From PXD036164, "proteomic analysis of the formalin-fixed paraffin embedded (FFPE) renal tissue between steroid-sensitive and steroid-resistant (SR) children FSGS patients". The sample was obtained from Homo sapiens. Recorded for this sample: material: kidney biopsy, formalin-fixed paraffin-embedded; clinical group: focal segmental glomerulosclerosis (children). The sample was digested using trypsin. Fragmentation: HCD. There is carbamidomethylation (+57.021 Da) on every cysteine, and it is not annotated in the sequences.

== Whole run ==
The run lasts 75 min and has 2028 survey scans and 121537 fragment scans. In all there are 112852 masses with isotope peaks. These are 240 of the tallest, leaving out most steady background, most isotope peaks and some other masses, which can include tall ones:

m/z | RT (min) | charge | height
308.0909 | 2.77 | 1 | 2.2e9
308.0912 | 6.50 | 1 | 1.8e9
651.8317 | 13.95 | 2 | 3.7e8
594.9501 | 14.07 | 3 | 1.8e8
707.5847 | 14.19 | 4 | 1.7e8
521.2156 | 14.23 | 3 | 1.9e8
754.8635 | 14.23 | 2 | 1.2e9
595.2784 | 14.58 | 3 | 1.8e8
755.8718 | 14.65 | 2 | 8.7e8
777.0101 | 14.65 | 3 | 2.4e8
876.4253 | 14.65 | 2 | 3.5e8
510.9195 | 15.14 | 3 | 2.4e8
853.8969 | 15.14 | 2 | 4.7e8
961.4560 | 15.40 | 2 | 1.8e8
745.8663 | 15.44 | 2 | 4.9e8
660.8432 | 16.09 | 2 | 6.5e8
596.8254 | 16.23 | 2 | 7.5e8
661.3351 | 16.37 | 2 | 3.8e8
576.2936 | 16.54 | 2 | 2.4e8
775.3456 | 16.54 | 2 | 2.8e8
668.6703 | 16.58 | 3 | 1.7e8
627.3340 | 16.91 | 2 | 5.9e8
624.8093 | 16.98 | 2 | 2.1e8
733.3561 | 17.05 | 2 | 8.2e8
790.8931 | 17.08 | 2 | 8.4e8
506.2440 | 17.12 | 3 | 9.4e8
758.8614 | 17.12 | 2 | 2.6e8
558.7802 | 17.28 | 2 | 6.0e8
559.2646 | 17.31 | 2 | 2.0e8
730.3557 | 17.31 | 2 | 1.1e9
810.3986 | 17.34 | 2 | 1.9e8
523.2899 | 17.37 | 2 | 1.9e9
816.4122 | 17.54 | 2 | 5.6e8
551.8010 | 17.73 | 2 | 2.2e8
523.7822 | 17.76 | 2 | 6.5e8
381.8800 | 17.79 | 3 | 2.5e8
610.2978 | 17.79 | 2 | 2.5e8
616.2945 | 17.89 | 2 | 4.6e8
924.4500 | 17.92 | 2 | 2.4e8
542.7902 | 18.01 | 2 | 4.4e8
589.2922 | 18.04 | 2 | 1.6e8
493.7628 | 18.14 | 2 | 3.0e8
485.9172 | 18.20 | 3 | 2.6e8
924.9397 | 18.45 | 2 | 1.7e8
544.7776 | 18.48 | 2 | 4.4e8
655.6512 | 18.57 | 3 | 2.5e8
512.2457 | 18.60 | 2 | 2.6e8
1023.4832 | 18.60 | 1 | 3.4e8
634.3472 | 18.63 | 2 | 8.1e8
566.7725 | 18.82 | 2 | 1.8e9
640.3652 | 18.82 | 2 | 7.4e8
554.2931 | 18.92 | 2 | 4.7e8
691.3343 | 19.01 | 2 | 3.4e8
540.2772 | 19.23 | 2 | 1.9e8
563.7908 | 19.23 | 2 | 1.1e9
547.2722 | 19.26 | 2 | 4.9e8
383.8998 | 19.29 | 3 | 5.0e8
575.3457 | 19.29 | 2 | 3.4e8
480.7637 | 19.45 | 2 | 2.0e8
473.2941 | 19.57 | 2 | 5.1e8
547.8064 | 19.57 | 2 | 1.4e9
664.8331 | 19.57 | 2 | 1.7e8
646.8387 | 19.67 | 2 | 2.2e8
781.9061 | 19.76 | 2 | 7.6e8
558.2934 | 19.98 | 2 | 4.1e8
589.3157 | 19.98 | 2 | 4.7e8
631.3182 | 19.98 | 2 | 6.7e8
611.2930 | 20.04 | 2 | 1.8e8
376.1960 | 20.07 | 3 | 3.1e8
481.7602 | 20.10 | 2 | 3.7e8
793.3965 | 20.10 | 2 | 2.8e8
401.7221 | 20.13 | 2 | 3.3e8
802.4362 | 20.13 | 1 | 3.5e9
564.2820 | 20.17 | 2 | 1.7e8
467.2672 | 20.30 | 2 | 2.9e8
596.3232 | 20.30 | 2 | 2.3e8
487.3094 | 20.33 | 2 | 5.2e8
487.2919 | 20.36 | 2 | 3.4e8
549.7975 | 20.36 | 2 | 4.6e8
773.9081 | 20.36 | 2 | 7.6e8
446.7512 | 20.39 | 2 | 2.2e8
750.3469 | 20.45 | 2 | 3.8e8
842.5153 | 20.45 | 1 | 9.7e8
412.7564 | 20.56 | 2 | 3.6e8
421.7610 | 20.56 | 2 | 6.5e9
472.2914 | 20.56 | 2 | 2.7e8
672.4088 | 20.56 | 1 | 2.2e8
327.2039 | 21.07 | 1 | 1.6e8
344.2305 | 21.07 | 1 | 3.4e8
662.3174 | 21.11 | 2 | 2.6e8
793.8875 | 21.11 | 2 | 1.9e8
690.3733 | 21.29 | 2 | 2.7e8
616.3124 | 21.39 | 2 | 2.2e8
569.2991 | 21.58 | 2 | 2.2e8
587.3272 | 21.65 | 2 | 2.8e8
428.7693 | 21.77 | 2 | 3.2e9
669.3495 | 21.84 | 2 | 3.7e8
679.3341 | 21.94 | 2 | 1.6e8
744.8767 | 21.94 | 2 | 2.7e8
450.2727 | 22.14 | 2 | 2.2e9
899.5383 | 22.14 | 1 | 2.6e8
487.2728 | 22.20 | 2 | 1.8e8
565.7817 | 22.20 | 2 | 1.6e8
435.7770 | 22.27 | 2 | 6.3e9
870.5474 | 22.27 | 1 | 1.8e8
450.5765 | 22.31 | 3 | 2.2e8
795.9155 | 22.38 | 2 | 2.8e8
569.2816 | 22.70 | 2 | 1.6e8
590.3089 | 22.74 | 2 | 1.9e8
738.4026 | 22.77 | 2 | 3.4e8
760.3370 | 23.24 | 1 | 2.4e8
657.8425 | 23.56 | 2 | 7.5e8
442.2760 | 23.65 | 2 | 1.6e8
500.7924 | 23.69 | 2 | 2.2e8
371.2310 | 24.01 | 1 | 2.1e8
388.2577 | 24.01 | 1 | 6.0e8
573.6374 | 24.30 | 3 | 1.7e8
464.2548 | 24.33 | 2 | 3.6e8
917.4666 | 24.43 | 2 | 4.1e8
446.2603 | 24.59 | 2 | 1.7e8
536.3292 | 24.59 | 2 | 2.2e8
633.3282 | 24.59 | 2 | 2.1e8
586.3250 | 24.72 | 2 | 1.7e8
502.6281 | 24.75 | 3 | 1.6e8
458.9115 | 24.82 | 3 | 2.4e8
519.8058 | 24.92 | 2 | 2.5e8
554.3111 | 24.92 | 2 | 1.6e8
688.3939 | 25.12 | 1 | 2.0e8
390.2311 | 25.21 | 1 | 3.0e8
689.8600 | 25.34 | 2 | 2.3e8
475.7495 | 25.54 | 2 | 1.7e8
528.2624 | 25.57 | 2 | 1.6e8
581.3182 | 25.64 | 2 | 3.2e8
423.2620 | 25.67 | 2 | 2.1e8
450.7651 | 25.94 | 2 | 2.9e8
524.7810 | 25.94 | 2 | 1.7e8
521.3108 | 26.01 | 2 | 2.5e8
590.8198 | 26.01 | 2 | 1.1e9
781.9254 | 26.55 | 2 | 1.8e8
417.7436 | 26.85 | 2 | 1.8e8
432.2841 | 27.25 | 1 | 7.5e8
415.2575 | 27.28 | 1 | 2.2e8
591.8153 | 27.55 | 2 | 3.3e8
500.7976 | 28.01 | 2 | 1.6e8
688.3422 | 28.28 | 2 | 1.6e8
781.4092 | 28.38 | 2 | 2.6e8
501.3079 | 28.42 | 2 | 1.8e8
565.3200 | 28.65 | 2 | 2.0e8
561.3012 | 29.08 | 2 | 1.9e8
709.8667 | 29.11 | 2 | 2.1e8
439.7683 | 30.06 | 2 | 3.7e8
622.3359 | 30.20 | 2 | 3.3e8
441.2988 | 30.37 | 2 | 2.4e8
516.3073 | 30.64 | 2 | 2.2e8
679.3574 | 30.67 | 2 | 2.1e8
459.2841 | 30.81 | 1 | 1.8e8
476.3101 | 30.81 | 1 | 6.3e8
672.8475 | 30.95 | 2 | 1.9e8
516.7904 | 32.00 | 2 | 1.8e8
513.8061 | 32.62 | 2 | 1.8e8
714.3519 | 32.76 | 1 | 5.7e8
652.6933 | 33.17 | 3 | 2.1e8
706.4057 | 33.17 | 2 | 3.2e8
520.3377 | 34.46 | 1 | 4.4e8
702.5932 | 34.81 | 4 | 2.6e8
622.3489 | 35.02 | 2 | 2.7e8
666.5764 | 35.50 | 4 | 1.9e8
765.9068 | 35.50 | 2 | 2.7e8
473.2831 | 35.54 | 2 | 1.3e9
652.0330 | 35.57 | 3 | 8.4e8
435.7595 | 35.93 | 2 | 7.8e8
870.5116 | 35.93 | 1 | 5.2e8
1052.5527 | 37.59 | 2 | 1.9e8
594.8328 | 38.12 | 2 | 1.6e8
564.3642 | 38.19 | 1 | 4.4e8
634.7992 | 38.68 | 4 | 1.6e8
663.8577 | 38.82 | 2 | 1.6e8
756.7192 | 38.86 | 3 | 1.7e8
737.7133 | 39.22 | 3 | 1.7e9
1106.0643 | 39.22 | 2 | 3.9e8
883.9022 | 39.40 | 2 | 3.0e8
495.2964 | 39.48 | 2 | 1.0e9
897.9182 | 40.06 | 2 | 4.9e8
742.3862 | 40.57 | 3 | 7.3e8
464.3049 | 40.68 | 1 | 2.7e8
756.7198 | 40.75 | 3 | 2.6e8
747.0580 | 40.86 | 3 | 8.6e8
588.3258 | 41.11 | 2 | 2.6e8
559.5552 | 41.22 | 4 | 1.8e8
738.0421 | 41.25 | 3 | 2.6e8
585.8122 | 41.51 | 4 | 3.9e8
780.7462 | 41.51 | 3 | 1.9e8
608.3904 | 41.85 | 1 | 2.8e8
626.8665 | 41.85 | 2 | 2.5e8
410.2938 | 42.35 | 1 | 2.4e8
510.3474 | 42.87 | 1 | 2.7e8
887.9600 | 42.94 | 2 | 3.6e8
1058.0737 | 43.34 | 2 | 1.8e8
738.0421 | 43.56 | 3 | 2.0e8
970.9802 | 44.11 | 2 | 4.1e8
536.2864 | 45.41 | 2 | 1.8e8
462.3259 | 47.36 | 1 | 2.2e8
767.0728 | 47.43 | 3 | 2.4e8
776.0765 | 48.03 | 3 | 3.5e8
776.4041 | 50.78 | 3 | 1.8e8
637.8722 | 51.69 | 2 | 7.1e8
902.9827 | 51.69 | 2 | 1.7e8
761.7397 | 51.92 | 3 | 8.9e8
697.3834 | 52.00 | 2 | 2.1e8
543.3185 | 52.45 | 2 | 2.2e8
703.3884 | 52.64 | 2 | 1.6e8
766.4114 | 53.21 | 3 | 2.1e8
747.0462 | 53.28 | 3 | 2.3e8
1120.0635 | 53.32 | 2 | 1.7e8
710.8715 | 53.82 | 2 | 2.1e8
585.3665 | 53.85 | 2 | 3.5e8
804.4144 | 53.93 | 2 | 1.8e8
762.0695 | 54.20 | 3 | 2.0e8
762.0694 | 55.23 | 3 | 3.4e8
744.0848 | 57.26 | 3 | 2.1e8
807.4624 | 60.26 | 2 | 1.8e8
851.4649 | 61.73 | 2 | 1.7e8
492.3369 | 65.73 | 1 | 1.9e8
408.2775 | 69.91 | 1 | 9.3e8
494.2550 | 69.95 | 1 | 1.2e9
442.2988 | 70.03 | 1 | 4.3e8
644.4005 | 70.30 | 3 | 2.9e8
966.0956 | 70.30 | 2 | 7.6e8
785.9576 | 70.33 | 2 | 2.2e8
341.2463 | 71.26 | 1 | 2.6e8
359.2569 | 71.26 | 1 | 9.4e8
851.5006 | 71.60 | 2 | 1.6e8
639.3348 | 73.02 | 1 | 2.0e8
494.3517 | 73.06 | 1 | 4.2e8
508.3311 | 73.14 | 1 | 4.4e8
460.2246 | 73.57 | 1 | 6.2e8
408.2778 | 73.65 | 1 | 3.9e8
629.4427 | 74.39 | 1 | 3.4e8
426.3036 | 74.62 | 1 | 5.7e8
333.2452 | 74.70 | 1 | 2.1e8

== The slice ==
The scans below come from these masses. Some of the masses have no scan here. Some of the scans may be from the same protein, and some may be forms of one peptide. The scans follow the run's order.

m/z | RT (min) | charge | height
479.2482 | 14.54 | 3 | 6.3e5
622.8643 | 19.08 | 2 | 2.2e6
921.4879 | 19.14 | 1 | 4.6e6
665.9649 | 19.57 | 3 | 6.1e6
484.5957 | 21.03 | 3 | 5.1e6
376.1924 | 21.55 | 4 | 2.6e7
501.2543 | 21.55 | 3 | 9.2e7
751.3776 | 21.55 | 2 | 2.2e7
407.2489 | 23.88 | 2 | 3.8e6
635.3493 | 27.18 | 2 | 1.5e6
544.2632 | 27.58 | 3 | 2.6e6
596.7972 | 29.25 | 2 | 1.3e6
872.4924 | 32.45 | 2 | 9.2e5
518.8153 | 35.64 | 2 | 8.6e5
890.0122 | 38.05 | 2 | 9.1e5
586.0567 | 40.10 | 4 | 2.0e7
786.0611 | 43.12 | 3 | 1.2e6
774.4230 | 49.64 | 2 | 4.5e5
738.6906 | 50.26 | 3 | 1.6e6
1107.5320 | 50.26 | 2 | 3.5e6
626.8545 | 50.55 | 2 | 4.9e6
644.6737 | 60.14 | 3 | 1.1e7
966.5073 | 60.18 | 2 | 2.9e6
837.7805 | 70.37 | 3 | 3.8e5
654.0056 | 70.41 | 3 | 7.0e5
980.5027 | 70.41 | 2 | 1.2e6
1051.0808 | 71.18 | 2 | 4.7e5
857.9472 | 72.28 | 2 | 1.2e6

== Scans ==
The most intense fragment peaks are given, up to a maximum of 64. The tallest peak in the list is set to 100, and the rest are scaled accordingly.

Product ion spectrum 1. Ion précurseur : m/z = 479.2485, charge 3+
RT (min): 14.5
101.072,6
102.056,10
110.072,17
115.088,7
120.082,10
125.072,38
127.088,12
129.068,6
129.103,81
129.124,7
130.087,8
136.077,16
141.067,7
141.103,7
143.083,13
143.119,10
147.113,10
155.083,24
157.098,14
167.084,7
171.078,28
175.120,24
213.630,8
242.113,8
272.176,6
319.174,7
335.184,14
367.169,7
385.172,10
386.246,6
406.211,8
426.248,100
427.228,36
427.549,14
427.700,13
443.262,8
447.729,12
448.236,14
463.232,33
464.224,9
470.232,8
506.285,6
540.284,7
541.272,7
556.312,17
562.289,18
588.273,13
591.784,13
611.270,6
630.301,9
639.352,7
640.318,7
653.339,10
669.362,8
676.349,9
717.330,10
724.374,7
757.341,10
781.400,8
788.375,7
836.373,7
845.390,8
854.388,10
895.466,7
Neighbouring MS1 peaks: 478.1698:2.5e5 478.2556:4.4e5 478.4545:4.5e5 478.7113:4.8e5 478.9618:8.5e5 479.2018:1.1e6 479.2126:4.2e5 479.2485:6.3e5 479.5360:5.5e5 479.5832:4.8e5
Likeliest peptide: GVPGTEPEKDPGPR [0.99]
Protein: Biogenesis of lysosome-related organelles complex 1 subunit 3 (BLOC1S3, Q6QNY0)
Peak annotations:
102.056 → imm E
129.103 → a2
157.098 → b2
175.120 → y1
213.630 → y4²⁺
272.176 → y2
335.184 → y6²⁺
385.172 → int PGTE
426.248 → y4
448.236 → b9²⁺
541.272 → b6
591.784 → y11²⁺
611.270 → int PGTEPE
640.318 → y12²⁺
669.362 → y6
781.400 → y7-NH3
895.466 → b9

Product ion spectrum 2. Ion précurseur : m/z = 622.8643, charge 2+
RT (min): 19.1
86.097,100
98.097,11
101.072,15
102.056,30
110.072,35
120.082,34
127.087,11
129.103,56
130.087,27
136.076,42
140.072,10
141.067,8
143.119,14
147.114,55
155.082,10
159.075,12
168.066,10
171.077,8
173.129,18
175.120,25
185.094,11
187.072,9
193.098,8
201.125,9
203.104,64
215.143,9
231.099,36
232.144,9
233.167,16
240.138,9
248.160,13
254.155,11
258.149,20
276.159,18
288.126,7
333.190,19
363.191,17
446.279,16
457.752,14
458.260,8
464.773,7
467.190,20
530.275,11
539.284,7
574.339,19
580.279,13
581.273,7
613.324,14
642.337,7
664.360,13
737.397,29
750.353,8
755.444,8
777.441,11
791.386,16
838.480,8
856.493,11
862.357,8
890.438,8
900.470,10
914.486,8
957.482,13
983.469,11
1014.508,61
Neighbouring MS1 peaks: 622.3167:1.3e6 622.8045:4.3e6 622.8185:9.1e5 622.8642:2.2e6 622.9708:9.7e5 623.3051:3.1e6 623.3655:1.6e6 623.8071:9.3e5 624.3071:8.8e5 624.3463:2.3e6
Likeliest peptide: K(me)IEEQLTLEK [0.65]; alternatively KIE(me)EQLTLEK [0.10]; alternatively KIEE(me)QLTLEK [0.10]; alternatively another sequence or form [0.15]
Protein: Leukocyte elastase inhibitor (SERPINB1, P30740)
Peak annotations under the best match:
86.097 → imm L/I
101.072 → imm Q
102.056 → imm E
129.103 → y1-H2O
130.087 → y1-NH3
147.114 → y1
258.149 → y2-H2O
276.159 → y2
642.337 → b5
755.444 → b6
838.480 → b7-H2O
856.493 → b7

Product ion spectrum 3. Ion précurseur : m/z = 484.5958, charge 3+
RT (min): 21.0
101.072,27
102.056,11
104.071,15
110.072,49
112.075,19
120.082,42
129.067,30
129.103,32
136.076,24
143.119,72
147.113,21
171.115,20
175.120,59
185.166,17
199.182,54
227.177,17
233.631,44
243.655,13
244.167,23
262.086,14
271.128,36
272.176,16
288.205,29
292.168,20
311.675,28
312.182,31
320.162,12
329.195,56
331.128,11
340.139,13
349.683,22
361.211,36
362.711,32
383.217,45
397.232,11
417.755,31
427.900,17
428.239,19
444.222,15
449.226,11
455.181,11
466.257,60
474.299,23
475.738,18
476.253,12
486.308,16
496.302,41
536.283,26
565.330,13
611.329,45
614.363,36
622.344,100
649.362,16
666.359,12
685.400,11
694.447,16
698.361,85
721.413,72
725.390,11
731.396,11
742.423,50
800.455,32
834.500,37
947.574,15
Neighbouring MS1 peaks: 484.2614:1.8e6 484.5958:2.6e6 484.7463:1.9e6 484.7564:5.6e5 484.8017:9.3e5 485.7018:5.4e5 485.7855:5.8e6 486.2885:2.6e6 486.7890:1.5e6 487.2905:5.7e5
Likeliest peptide: AGNNM(ox)LLVGVHGPR selected as M+1 [0.90]
Protein: Filamin-A (FLNA, P21333)
Peak annotations:
101.072 → a2
110.072 → imm H
129.067 → b2
175.120 → y1
233.631 → y4²⁺
272.176 → y2
311.675 → y6²⁺
329.195 → y3
361.211 → y7²⁺
417.755 → y8²⁺
449.226 → y4-NH3
466.257 → y4
474.299 → y9²⁺
565.330 → y5
622.344 → y6
666.359 → b7-CH4SO
721.413 → y7
834.500 → y8
947.574 → y9

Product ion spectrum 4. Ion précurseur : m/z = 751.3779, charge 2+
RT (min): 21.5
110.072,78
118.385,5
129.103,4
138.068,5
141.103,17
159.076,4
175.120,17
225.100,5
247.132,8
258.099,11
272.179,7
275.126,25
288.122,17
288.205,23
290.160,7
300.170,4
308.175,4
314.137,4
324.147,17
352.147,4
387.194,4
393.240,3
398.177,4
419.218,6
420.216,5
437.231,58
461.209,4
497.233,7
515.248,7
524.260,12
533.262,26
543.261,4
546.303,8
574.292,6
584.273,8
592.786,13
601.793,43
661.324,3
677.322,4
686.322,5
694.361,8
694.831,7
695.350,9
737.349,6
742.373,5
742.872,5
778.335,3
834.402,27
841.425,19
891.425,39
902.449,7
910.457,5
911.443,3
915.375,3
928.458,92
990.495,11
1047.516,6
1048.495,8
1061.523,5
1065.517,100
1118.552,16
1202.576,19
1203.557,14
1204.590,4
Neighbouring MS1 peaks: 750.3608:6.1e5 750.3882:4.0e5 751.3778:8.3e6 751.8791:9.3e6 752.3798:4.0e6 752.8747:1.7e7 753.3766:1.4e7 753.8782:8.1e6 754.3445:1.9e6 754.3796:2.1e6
Likeliest peptide: IWHHSFYNELR [0.99]
Protein: Actin, aortic smooth muscle (ACTA2, P62736) (or a close relative)
Peak annotations:
110.072 → imm H
175.120 → y1
225.100 → int HS
247.132 → int HH-CO
272.179 → a2
275.126 → int HH
288.205 → y2
300.170 → b2
324.147 → int WH
398.177 → int SFY
419.218 → b3-H2O
437.231 → b3
461.209 → int WHH
524.260 → y8-H2O²⁺
533.262 → y8²⁺
574.292 → b4
592.786 → y9-H2O²⁺
601.793 → y9²⁺
661.324 → b5
686.322 → y10-NH3²⁺
694.361 → y5
694.831 → y10²⁺
742.373 → precursor-H2O²⁺
742.872 → precursor-H2O²⁺ 13C
841.425 → y6
928.458 → y7
1047.516 → y8-H2O
1048.495 → y8-NH3
1065.517 → y8
1202.576 → y9

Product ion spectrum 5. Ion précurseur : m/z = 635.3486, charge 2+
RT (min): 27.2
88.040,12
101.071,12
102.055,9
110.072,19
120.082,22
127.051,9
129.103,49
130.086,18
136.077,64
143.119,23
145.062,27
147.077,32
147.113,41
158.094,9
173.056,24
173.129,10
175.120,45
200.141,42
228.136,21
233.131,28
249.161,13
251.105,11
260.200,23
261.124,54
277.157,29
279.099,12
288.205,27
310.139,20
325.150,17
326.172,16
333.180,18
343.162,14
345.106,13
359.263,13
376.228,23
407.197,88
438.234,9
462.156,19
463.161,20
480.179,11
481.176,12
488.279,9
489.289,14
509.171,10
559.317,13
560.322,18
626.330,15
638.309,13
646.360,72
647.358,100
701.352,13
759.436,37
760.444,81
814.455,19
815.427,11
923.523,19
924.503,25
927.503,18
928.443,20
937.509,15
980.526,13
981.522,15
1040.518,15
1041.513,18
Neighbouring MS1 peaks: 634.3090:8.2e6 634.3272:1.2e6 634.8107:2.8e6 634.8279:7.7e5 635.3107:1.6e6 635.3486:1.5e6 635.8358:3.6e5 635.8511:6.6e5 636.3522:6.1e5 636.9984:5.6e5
Likeliest peptide: (fo)-VNTLIRPDGEK [0.40]; alternatively another sequence or form [0.60]
Protein: Large ribosomal subunit protein uL23 (RPL23A, P62750), if the peptide is right
Peak annotations:
88.040 → imm D
102.055 → imm E
129.103 → y1-H2O
130.086 → y1-NH3
147.113 → y1
325.150 → b3-H2O
333.180 → y3
343.162 → b3
438.234 → b4-H2O
626.330 → precursor-H2O²⁺
701.352 → y6
814.455 → y7
937.509 → b8

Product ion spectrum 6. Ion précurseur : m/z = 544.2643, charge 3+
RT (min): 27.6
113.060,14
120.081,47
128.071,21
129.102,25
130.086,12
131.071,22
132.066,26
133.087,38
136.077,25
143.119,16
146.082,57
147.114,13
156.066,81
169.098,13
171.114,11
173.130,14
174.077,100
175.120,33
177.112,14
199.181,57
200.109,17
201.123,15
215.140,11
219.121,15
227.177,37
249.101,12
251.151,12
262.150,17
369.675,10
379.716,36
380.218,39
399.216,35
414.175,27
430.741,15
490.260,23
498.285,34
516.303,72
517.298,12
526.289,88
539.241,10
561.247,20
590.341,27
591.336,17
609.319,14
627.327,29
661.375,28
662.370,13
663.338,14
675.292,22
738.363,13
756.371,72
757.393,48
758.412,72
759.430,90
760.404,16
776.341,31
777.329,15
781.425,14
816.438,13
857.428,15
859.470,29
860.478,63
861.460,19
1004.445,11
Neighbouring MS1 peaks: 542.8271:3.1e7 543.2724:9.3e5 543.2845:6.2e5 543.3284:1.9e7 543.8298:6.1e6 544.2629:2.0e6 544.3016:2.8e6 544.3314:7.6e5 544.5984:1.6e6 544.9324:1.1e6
Likeliest peptide: (fo)-TFHFNTVEEVHSR [0.80]; alternatively another sequence or form [0.20]
Protein: Leukocyte elastase inhibitor (SERPINB1, P30740), if the peptide is right
Peak annotations:
120.081 → imm F
175.120 → y1
200.109 → y3²⁺
262.150 → y2
369.675 → y6-H2O²⁺
399.216 → y3
414.175 → b3
498.285 → y4
561.247 → b4
609.319 → y5-H2O
627.327 → y5
675.292 → b5
738.363 → y6-H2O
756.371 → y6
776.341 → b6
1004.445 → b8

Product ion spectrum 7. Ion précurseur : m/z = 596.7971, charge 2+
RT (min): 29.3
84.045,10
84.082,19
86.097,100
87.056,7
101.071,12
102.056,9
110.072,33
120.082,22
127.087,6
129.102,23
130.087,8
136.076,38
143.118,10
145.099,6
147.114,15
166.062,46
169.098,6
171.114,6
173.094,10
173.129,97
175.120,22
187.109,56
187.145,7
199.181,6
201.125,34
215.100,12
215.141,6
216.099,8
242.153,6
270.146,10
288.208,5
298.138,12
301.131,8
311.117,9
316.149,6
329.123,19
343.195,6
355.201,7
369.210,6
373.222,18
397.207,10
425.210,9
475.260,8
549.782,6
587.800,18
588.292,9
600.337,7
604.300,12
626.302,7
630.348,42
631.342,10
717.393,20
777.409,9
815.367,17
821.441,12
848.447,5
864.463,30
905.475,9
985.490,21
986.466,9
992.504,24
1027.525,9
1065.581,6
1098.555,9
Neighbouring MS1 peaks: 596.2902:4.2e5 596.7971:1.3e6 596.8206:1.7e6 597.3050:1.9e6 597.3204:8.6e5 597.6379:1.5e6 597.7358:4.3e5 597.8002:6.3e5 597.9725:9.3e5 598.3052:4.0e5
Likeliest peptide: (fo)-HYFIEVNSR [0.85]; alternatively another sequence or form [0.15]
Protein: Pyruvate carboxylase, mitochondrial (PC, P11498)
Peak annotations:
84.045 → imm E-H2O
86.097 → imm L/I
87.056 → imm N
102.056 → imm E
110.072 → imm H
120.082 → imm F
136.076 → imm Y
166.062 → b1
175.120 → y1
301.131 → a2
311.117 → b2-H2O
329.123 → b2
475.260 → y4
604.300 → y5
717.393 → y6
864.463 → y7
1027.525 → y8

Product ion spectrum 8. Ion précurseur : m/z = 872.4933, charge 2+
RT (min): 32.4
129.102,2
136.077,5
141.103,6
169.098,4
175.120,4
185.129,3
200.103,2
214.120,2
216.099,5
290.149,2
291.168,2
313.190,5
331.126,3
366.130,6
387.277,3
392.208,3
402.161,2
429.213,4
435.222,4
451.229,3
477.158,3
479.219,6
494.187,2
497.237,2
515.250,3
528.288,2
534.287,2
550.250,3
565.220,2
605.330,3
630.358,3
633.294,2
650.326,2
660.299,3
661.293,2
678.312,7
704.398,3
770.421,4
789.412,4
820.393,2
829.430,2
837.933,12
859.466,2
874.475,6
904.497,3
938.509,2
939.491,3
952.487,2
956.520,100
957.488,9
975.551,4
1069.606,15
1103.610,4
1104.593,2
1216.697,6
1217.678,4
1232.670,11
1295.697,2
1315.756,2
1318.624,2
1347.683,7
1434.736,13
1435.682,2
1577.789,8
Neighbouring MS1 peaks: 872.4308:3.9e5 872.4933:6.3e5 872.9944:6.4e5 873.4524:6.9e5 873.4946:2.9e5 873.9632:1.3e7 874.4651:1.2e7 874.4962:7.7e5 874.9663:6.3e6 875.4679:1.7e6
Likeliest peptide: SQGK(fo)VLQATVVAVGSGSK [0.40]; alternatively another sequence or form [0.60]
Protein: 10 kDa heat shock protein, mitochondrial (HSPE1, P61604), if the peptide is right
Peak annotations:
129.102 → y1-H2O
216.099 → b2
291.168 → y3
429.213 → b4
435.222 → y5
534.287 → y6
605.330 → y7
704.398 → y8
975.551 → y11
1103.610 → y12
1216.697 → y13
1315.756 → y14

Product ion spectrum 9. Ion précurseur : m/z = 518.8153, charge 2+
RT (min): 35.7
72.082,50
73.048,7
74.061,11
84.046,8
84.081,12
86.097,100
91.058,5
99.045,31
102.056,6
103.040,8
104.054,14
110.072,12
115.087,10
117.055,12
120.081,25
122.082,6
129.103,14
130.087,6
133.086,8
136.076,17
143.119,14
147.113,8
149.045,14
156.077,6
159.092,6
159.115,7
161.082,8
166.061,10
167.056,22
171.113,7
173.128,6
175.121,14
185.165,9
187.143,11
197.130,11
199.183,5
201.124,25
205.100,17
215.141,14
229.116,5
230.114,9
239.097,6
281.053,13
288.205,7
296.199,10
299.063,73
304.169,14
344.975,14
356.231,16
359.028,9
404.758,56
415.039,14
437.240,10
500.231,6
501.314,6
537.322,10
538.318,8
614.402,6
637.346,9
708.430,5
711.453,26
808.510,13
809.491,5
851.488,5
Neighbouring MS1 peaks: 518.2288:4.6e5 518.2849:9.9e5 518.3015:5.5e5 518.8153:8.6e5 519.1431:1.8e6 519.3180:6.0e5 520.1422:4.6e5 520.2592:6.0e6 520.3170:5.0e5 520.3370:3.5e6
Likeliest peptide: DLPPLVVQR [0.99]
Protein: Biogenesis of lysosome-related organelles complex 1 subunit 3 (BLOC1S3, Q6QNY0)
Peak annotations:
72.082 → imm V
84.046 → imm Q-NH3
86.097 → imm L/I
175.121 → y1
201.124 → a2
229.116 → b2
356.231 → y6²⁺
404.758 → y7²⁺
501.314 → y4
614.402 → y5
711.453 → y6
808.510 → y7

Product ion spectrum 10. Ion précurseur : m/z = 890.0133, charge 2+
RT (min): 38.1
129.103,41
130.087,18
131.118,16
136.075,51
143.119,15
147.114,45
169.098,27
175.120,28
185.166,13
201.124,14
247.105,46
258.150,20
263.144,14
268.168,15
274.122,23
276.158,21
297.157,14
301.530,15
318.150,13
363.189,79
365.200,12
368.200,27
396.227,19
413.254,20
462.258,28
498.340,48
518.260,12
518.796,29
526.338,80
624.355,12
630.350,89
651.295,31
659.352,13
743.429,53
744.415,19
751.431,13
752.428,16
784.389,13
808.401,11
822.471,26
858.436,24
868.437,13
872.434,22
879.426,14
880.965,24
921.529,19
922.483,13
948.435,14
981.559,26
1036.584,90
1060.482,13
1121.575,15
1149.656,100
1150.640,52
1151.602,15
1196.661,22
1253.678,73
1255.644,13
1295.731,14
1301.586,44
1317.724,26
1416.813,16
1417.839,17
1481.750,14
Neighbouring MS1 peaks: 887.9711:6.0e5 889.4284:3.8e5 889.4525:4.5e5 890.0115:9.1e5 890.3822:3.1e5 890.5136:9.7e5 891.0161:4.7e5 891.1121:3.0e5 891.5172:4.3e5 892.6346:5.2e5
Likeliest peptide: K(me)GVNLPGAAVDLPAVSEK [0.80]; alternatively another sequence or form [0.20]
Protein: Pyruvate kinase PKM (PKM, P14618), if the peptide is right
Peak annotations:
129.103 → y1-H2O
130.087 → y1-NH3
147.114 → y1
169.098 → int PA
268.168 → int LPG
276.158 → y2
297.157 → int PGAA
363.189 → y3
396.227 → b4-NH3
413.254 → b4
462.258 → y4
498.340 → a5
518.796 → b11²⁺
526.338 → b5
630.350 → y6
743.429 → y7
752.428 → b16²⁺
822.471 → b9
1036.584 → b11
1149.656 → b12
1253.678 → y13
1416.813 → b15

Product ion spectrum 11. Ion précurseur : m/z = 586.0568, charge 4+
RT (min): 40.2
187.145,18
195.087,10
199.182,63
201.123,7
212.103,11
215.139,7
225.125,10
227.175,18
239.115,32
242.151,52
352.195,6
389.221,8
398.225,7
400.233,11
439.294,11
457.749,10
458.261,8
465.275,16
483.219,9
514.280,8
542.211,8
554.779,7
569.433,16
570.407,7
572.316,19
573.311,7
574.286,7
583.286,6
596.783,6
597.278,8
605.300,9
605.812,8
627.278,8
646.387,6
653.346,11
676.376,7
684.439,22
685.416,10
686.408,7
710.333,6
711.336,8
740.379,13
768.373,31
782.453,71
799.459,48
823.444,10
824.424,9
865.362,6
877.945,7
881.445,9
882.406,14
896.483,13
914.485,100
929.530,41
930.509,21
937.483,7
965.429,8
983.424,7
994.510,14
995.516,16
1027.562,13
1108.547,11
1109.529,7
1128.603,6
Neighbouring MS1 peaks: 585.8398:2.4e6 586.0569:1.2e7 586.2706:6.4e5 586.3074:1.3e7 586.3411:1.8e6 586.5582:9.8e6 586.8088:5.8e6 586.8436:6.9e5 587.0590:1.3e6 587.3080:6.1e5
Likeliest peptide: no reliable match

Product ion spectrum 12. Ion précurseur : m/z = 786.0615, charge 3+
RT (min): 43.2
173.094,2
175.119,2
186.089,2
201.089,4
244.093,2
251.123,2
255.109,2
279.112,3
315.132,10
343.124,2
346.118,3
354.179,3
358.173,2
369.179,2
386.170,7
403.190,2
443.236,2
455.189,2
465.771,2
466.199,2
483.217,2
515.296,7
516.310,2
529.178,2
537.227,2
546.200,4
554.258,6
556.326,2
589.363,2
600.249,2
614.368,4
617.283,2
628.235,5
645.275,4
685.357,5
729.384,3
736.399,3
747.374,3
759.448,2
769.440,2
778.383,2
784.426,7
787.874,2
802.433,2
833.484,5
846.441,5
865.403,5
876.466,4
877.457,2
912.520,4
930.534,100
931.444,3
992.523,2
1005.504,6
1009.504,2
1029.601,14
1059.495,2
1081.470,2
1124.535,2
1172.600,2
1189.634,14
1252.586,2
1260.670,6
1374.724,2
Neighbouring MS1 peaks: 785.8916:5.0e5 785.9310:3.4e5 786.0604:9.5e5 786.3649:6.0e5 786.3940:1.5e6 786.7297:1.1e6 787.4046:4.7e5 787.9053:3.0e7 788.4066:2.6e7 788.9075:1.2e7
Likeliest peptide: K(me)TQPYDVYDQVEFDVPVGSR [0.30]; alternatively KTQPYD(me)VYDQVEFDVPVGSR [0.05]; alternatively another sequence or form [0.65]
Protein: NADH dehydrogenase [ubiquinone] iron-sulfur protein 2, mitochondrial (NDUFS2, O75306), if the peptide is right
Peak annotations under the best match:
175.119 → y1
515.296 → y5
554.258 → b9-NH3²⁺
614.368 → y6
729.384 → y7
747.374 → b6
846.441 → b7
876.466 → y8
1005.504 → y9
1009.504 → b8
1124.535 → b9
1252.586 → b10

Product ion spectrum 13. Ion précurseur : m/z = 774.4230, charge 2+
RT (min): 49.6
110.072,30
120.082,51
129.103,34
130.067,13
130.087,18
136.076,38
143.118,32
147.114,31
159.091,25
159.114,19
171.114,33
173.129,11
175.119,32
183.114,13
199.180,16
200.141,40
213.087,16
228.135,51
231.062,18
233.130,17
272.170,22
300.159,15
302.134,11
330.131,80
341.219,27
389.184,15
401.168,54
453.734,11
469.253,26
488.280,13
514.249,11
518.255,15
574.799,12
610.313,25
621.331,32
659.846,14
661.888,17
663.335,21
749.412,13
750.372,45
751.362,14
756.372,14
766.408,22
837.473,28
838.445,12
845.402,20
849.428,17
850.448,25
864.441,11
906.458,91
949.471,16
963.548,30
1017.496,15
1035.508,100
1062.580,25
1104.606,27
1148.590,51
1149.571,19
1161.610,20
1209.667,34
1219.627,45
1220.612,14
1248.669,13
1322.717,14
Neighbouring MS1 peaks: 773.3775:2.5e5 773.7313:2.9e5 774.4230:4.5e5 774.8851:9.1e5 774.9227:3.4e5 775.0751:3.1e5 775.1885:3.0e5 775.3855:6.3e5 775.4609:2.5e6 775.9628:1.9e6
Likeliest peptide: VAESGPGLAFIAYPR [0.90]
Protein: Sodium- and chloride-dependent GABA transporter 2 (SLC6A13, Q9NSD5) (or a close relative)
Peak annotations:
120.082 → imm F
136.076 → imm Y
143.118 → a2
171.114 → b2
175.119 → y1
272.170 → y2
300.159 → b3
749.412 → y6-NH3
837.473 → y7
1104.606 → y10
1248.669 → y12

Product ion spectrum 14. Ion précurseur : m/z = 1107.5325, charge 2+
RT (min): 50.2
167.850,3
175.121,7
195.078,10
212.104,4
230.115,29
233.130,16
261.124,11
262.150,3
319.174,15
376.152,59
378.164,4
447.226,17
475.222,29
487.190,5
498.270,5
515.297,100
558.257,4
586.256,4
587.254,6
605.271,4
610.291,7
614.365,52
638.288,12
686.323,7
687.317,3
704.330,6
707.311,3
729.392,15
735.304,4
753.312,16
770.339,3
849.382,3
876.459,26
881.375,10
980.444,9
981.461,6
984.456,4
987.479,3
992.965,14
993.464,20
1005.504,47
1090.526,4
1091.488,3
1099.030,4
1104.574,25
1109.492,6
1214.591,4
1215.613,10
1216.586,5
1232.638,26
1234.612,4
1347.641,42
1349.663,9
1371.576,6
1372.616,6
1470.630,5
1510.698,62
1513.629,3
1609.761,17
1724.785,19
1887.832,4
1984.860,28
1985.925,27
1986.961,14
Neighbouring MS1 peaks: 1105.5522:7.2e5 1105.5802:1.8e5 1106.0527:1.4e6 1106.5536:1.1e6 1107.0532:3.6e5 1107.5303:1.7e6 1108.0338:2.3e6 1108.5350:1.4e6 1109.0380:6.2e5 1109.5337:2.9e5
Likeliest peptide: TQPYDVYDQVEFDVPVGSR [0.99]
Protein: NADH dehydrogenase [ubiquinone] iron-sulfur protein 2, mitochondrial (NDUFS2, O75306)
Peak annotations:
175.121 → y1
212.104 → b2-H2O
230.115 → b2
233.130 → int PY-CO
261.124 → int PY
262.150 → y2
319.174 → y3
376.152 → int PYD
475.222 → int PYDV
498.270 → y5-NH3
515.297 → y5
587.254 → b5-H2O
614.365 → y6
638.288 → int PYDVY
686.323 → b6-H2O
704.330 → b6
729.392 → y7
753.312 → int PYDVYD
849.382 → b7-H2O
876.459 → y8
984.456 → y17-NH3²⁺
987.479 → y9-H2O
992.965 → y17²⁺
993.464 → y17²⁺ 13C
1005.504 → y9
1099.030 → precursor-NH3²⁺
1104.574 → y10
1215.613 → y11-NH3
1232.638 → y11
1347.641 → y12
1510.698 → y13

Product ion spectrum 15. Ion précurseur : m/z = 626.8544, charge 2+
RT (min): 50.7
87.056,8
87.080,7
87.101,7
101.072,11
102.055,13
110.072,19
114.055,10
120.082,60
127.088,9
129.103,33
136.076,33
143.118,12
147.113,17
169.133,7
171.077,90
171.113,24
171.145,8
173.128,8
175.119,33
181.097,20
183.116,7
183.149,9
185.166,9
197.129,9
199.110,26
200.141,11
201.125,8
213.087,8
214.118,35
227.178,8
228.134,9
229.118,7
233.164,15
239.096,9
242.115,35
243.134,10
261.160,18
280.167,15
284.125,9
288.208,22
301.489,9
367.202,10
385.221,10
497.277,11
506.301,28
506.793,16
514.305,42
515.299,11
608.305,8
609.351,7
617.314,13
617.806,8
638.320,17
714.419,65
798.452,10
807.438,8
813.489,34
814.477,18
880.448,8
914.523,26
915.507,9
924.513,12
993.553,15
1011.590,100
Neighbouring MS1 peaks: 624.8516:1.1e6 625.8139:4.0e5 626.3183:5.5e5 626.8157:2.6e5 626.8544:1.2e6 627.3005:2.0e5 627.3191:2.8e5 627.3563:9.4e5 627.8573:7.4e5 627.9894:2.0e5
Likeliest peptide: (ac)-AGAPTVSLPELR [0.99]
Protein: Thiosulfate:glutathione sulfurtransferase (TSTD1, Q8NFU3)
Peak annotations:
102.055 → imm E
114.055 → b1
171.077 → b2
171.113 → int PT-CO
173.128 → int TV-CO
175.119 → y1
181.097 → int PT-H2O
199.110 → int PT
201.125 → int TV
214.118 → a3
242.115 → b3
243.134 → int EL
288.208 → y2
497.277 → y4-NH3
506.301 → y9²⁺
514.305 → y4
608.305 → b7-H2O
714.419 → y6
813.489 → y7
914.523 → y8
1011.590 → y9

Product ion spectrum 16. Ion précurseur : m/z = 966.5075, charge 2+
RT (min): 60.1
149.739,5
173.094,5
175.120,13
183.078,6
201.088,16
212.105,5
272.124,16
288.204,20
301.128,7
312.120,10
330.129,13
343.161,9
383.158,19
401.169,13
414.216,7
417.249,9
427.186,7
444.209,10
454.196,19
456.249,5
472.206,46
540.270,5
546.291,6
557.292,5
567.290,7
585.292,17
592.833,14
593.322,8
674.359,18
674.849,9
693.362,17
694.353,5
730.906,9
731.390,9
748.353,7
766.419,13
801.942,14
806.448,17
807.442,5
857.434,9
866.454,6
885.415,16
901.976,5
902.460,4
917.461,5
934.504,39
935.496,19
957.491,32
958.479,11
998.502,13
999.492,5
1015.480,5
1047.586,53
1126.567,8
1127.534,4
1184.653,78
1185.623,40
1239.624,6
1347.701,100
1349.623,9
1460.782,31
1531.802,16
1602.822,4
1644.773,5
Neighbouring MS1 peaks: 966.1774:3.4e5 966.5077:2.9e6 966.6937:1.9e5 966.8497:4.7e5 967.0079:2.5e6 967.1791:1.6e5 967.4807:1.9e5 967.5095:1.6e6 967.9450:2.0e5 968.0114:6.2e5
Likeliest peptide: EAEAAIYHLQLFEELR [0.99]
Protein: Pyruvate kinase PKM (PKM, P14618)
Peak annotations:
173.094 → a2
175.120 → y1
183.078 → b2-H2O
201.088 → b2
272.124 → int AEA
288.204 → y2
301.128 → int YH
312.120 → b3-H2O
330.129 → b3
343.161 → int AEAA
383.158 → b4-H2O
401.169 → b4
414.216 → int IYH
417.249 → y3
444.209 → a5
454.196 → b5-H2O
472.206 → b5
546.291 → y4
557.292 → a6
567.290 → b6-H2O
585.292 → b6
592.833 → y9²⁺
674.359 → y10²⁺
693.362 → y5
730.906 → y11²⁺
748.353 → b7
766.419 → y12²⁺
801.942 → y13²⁺
806.448 → y6
866.454 → y14²⁺
885.415 → b8
901.976 → y15²⁺
917.461 → y7-NH3
934.504 → y7
957.491 → precursor-H2O²⁺
998.502 → b9
1047.586 → y8
1126.567 → b10
1184.653 → y9
1239.624 → b11
1347.701 → y10
1460.782 → y11
1644.773 → b14

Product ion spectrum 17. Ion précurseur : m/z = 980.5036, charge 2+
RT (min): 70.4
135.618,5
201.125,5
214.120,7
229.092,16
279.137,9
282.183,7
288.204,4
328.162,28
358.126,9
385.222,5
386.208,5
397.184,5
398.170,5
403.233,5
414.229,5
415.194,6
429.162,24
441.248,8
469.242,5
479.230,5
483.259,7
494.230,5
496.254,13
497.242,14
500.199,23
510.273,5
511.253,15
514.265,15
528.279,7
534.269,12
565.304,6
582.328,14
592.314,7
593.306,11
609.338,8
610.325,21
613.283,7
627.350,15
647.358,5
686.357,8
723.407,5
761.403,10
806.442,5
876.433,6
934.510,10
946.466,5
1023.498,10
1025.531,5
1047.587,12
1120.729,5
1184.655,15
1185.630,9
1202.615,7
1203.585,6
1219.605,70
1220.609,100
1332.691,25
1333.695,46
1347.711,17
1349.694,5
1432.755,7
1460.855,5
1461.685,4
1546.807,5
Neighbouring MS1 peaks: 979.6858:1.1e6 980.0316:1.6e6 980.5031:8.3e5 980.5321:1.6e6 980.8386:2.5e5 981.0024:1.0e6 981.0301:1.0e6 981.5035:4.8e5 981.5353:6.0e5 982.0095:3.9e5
Relative to scan 16, the neutral mass is about 27.99 Da heavier. Recurring here: scan 16's y2, y6, y7, y8, y9 and y10. Shifted by that mass: scan 16's b3 to 358.126, b4 to 429.162, b5 to 500.199, b6 to 613.283.
Likeliest peptide: (fo)-EAEAAIYHLQLFEELR [0.90]
Protein: Pyruvate kinase PKM (PKM, P14618)
Peak annotations:
288.204 → y2
358.126 → b3
429.162 → b4
500.199 → b5
528.279 → y4-H2O
613.283 → b6
806.442 → y6
934.510 → y7
1047.587 → y8
1184.655 → y9
1347.711 → y10

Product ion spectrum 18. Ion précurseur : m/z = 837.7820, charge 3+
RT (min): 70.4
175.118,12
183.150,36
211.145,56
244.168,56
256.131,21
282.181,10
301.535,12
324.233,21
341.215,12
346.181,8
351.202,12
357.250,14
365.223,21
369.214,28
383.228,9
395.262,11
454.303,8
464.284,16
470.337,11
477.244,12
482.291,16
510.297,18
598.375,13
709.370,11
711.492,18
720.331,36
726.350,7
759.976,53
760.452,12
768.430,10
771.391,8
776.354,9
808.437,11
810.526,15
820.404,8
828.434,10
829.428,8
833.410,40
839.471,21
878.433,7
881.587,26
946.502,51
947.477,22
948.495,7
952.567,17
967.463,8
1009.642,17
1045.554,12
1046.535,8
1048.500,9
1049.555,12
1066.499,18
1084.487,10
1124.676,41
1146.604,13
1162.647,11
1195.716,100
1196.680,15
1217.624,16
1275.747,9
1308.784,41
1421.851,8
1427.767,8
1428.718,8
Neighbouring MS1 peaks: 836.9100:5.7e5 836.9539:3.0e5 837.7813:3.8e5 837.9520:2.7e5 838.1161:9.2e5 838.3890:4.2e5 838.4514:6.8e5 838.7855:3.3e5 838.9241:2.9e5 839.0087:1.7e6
Likeliest peptide: YTVFQTTGSVPIATVIINEASGSR [0.90]
Protein: Isoform A of Ketohexokinase (KHK, P50053-2)
Peak annotations:
175.118 → y1
346.181 → b3-H2O
477.244 → y5
720.331 → y7
833.410 → y8
946.502 → y9
967.463 → b9-H2O
1045.554 → y10
1066.499 → b10-H2O
1146.604 → y11
1427.767 → y14

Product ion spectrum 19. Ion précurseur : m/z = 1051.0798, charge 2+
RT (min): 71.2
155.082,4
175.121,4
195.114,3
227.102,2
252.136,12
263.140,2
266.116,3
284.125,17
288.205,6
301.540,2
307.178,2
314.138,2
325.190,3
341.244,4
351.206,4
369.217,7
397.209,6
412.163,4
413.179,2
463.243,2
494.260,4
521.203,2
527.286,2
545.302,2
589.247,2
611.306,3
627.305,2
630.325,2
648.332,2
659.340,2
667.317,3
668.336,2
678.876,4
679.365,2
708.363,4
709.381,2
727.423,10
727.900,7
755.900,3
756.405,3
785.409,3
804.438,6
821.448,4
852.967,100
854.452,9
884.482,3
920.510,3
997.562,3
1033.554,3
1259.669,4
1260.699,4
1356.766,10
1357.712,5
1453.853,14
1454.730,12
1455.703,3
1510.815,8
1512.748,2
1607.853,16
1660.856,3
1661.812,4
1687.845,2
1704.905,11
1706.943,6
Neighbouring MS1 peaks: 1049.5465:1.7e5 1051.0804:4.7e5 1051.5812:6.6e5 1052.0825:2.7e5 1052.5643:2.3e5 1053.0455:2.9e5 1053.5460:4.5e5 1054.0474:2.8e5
Likeliest peptide: (fo)-TGPLPPGPPPEIVIYQELR [0.85]; alternatively another sequence or form [0.15]
Protein: Prostaglandin reductase 1 (PTGR1, Q14914)
Peak annotations:
155.082 → int GP
175.121 → y1
195.114 → int PP
227.102 → int PE
266.116 → b3-H2O
284.125 → b3
288.205 → y2
397.209 → b4
494.260 → b5
527.286 → y4-H2O
545.302 → y4
630.325 → b7-H2O
648.332 → b7
678.876 → y11²⁺
708.363 → y5
804.438 → y14²⁺
821.448 → y6
852.967 → y15²⁺
920.510 → y7
1356.766 → y11
1510.815 → y13
1607.853 → y14
1704.905 → y15

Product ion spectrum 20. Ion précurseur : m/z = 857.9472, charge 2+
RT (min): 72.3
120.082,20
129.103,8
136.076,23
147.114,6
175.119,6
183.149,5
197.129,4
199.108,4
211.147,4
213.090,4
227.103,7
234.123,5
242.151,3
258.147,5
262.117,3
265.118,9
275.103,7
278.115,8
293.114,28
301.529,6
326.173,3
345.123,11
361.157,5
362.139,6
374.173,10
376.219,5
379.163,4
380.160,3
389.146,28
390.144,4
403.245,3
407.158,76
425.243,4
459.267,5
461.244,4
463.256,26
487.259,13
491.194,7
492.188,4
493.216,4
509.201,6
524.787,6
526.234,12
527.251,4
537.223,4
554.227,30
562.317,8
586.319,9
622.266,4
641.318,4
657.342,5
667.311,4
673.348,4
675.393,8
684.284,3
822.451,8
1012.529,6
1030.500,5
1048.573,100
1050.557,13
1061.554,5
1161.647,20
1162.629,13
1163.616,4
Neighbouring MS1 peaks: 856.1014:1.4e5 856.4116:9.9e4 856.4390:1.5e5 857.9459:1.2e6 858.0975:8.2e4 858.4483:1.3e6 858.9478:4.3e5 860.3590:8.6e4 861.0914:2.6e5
Likeliest peptide: (fo)-TYNFLPEFLVSTQK [0.85]; alternatively another sequence or form [0.15]
Protein: Leukocyte elastase inhibitor (SERPINB1, P30740)
Peak annotations:
120.082 → imm F
129.103 → y1-H2O
136.076 → imm Y
147.114 → y1
199.108 → int PE-CO
227.103 → int PE
234.123 → int NF-CO
258.147 → y2-NH3
262.117 → int NF
265.118 → a2
275.103 → b2-H2O
278.115 → int YN
293.114 → b2
374.173 → int PEF
376.219 → y3
379.163 → a3
389.146 → b3-H2O
407.158 → b3
463.256 → y4
487.259 → int FLPE
524.787 → y9²⁺
526.234 → a4
554.227 → b4
562.317 → y5
667.311 → b5
675.393 → y6
1048.573 → y9
1161.647 → y10

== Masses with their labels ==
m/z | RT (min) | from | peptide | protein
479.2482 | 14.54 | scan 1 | GVPGTEPEKDPGPR | BLOC1S3
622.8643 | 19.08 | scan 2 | K(me)IEEQLTLEK (site uncertain) | SERPINB1
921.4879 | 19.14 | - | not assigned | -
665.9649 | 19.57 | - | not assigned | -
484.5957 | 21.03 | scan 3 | AGNNM(ox)LLVGVHGPR selected as M+1 | FLNA
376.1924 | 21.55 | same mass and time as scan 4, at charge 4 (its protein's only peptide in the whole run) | IWHHSFYNELR | ACTA2 (or a close relative) (rests on one peptide)
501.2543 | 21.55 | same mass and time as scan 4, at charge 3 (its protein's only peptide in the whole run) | IWHHSFYNELR | ACTA2 (or a close relative) (rests on one peptide)
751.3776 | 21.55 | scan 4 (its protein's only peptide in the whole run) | IWHHSFYNELR | ACTA2 (or a close relative) (rests on one peptide)
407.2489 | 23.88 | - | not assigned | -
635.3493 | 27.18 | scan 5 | (fo)-VNTLIRPDGEK (only a guess) | RPL23A, if the peptide is right
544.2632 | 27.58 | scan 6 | (fo)-TFHFNTVEEVHSR (uncertain) | SERPINB1, if the peptide is right
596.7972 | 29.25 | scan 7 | (fo)-HYFIEVNSR | PC
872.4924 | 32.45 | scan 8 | SQGK(fo)VLQATVVAVGSGSK (only a guess) | HSPE1, if the peptide is right
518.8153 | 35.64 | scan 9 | DLPPLVVQR | BLOC1S3
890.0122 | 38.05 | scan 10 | K(me)GVNLPGAAVDLPAVSEK (uncertain) | PKM, if the peptide is right
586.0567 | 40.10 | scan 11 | not assigned | -
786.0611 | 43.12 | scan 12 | K(me)TQPYDVYDQVEFDVPVGSR (only a guess) | NDUFS2, if the peptide is right
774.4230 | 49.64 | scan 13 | VAESGPGLAFIAYPR | SLC6A13 (or a close relative)
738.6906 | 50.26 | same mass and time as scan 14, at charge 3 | TQPYDVYDQVEFDVPVGSR | NDUFS2
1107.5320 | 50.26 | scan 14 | TQPYDVYDQVEFDVPVGSR | NDUFS2
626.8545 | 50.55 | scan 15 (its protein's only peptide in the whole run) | (ac)-AGAPTVSLPELR | TSTD1 (rests on one peptide)
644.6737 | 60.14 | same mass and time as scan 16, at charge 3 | EAEAAIYHLQLFEELR | PKM
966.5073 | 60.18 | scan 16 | EAEAAIYHLQLFEELR | PKM
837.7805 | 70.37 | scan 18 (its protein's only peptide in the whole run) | YTVFQTTGSVPIATVIINEASGSR | KHK (rests on one peptide)
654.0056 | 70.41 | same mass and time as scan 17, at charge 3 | (fo)-EAEAAIYHLQLFEELR | PKM
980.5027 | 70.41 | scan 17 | (fo)-EAEAAIYHLQLFEELR | PKM
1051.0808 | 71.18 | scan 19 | (fo)-TGPLPPGPPPEIVIYQELR | PTGR1
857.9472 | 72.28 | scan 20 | (fo)-TYNFLPEFLVSTQK | SERPINB1

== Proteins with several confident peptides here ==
- Scans 1 and 9: 2 peptides of Biogenesis of lysosome-related organelles complex 1 subunit 3 (BLOC1S3, Q6QNY0). These scans cover residues 79-87 and 188-201 of its 202 residues.
- Scans 2 and 20: 2 peptides of Leukocyte elastase inhibitor (SERPINB1, P30740). These scans cover residues 97-110 and 245-254 of its 379 residues. Scan 6 may belong here too.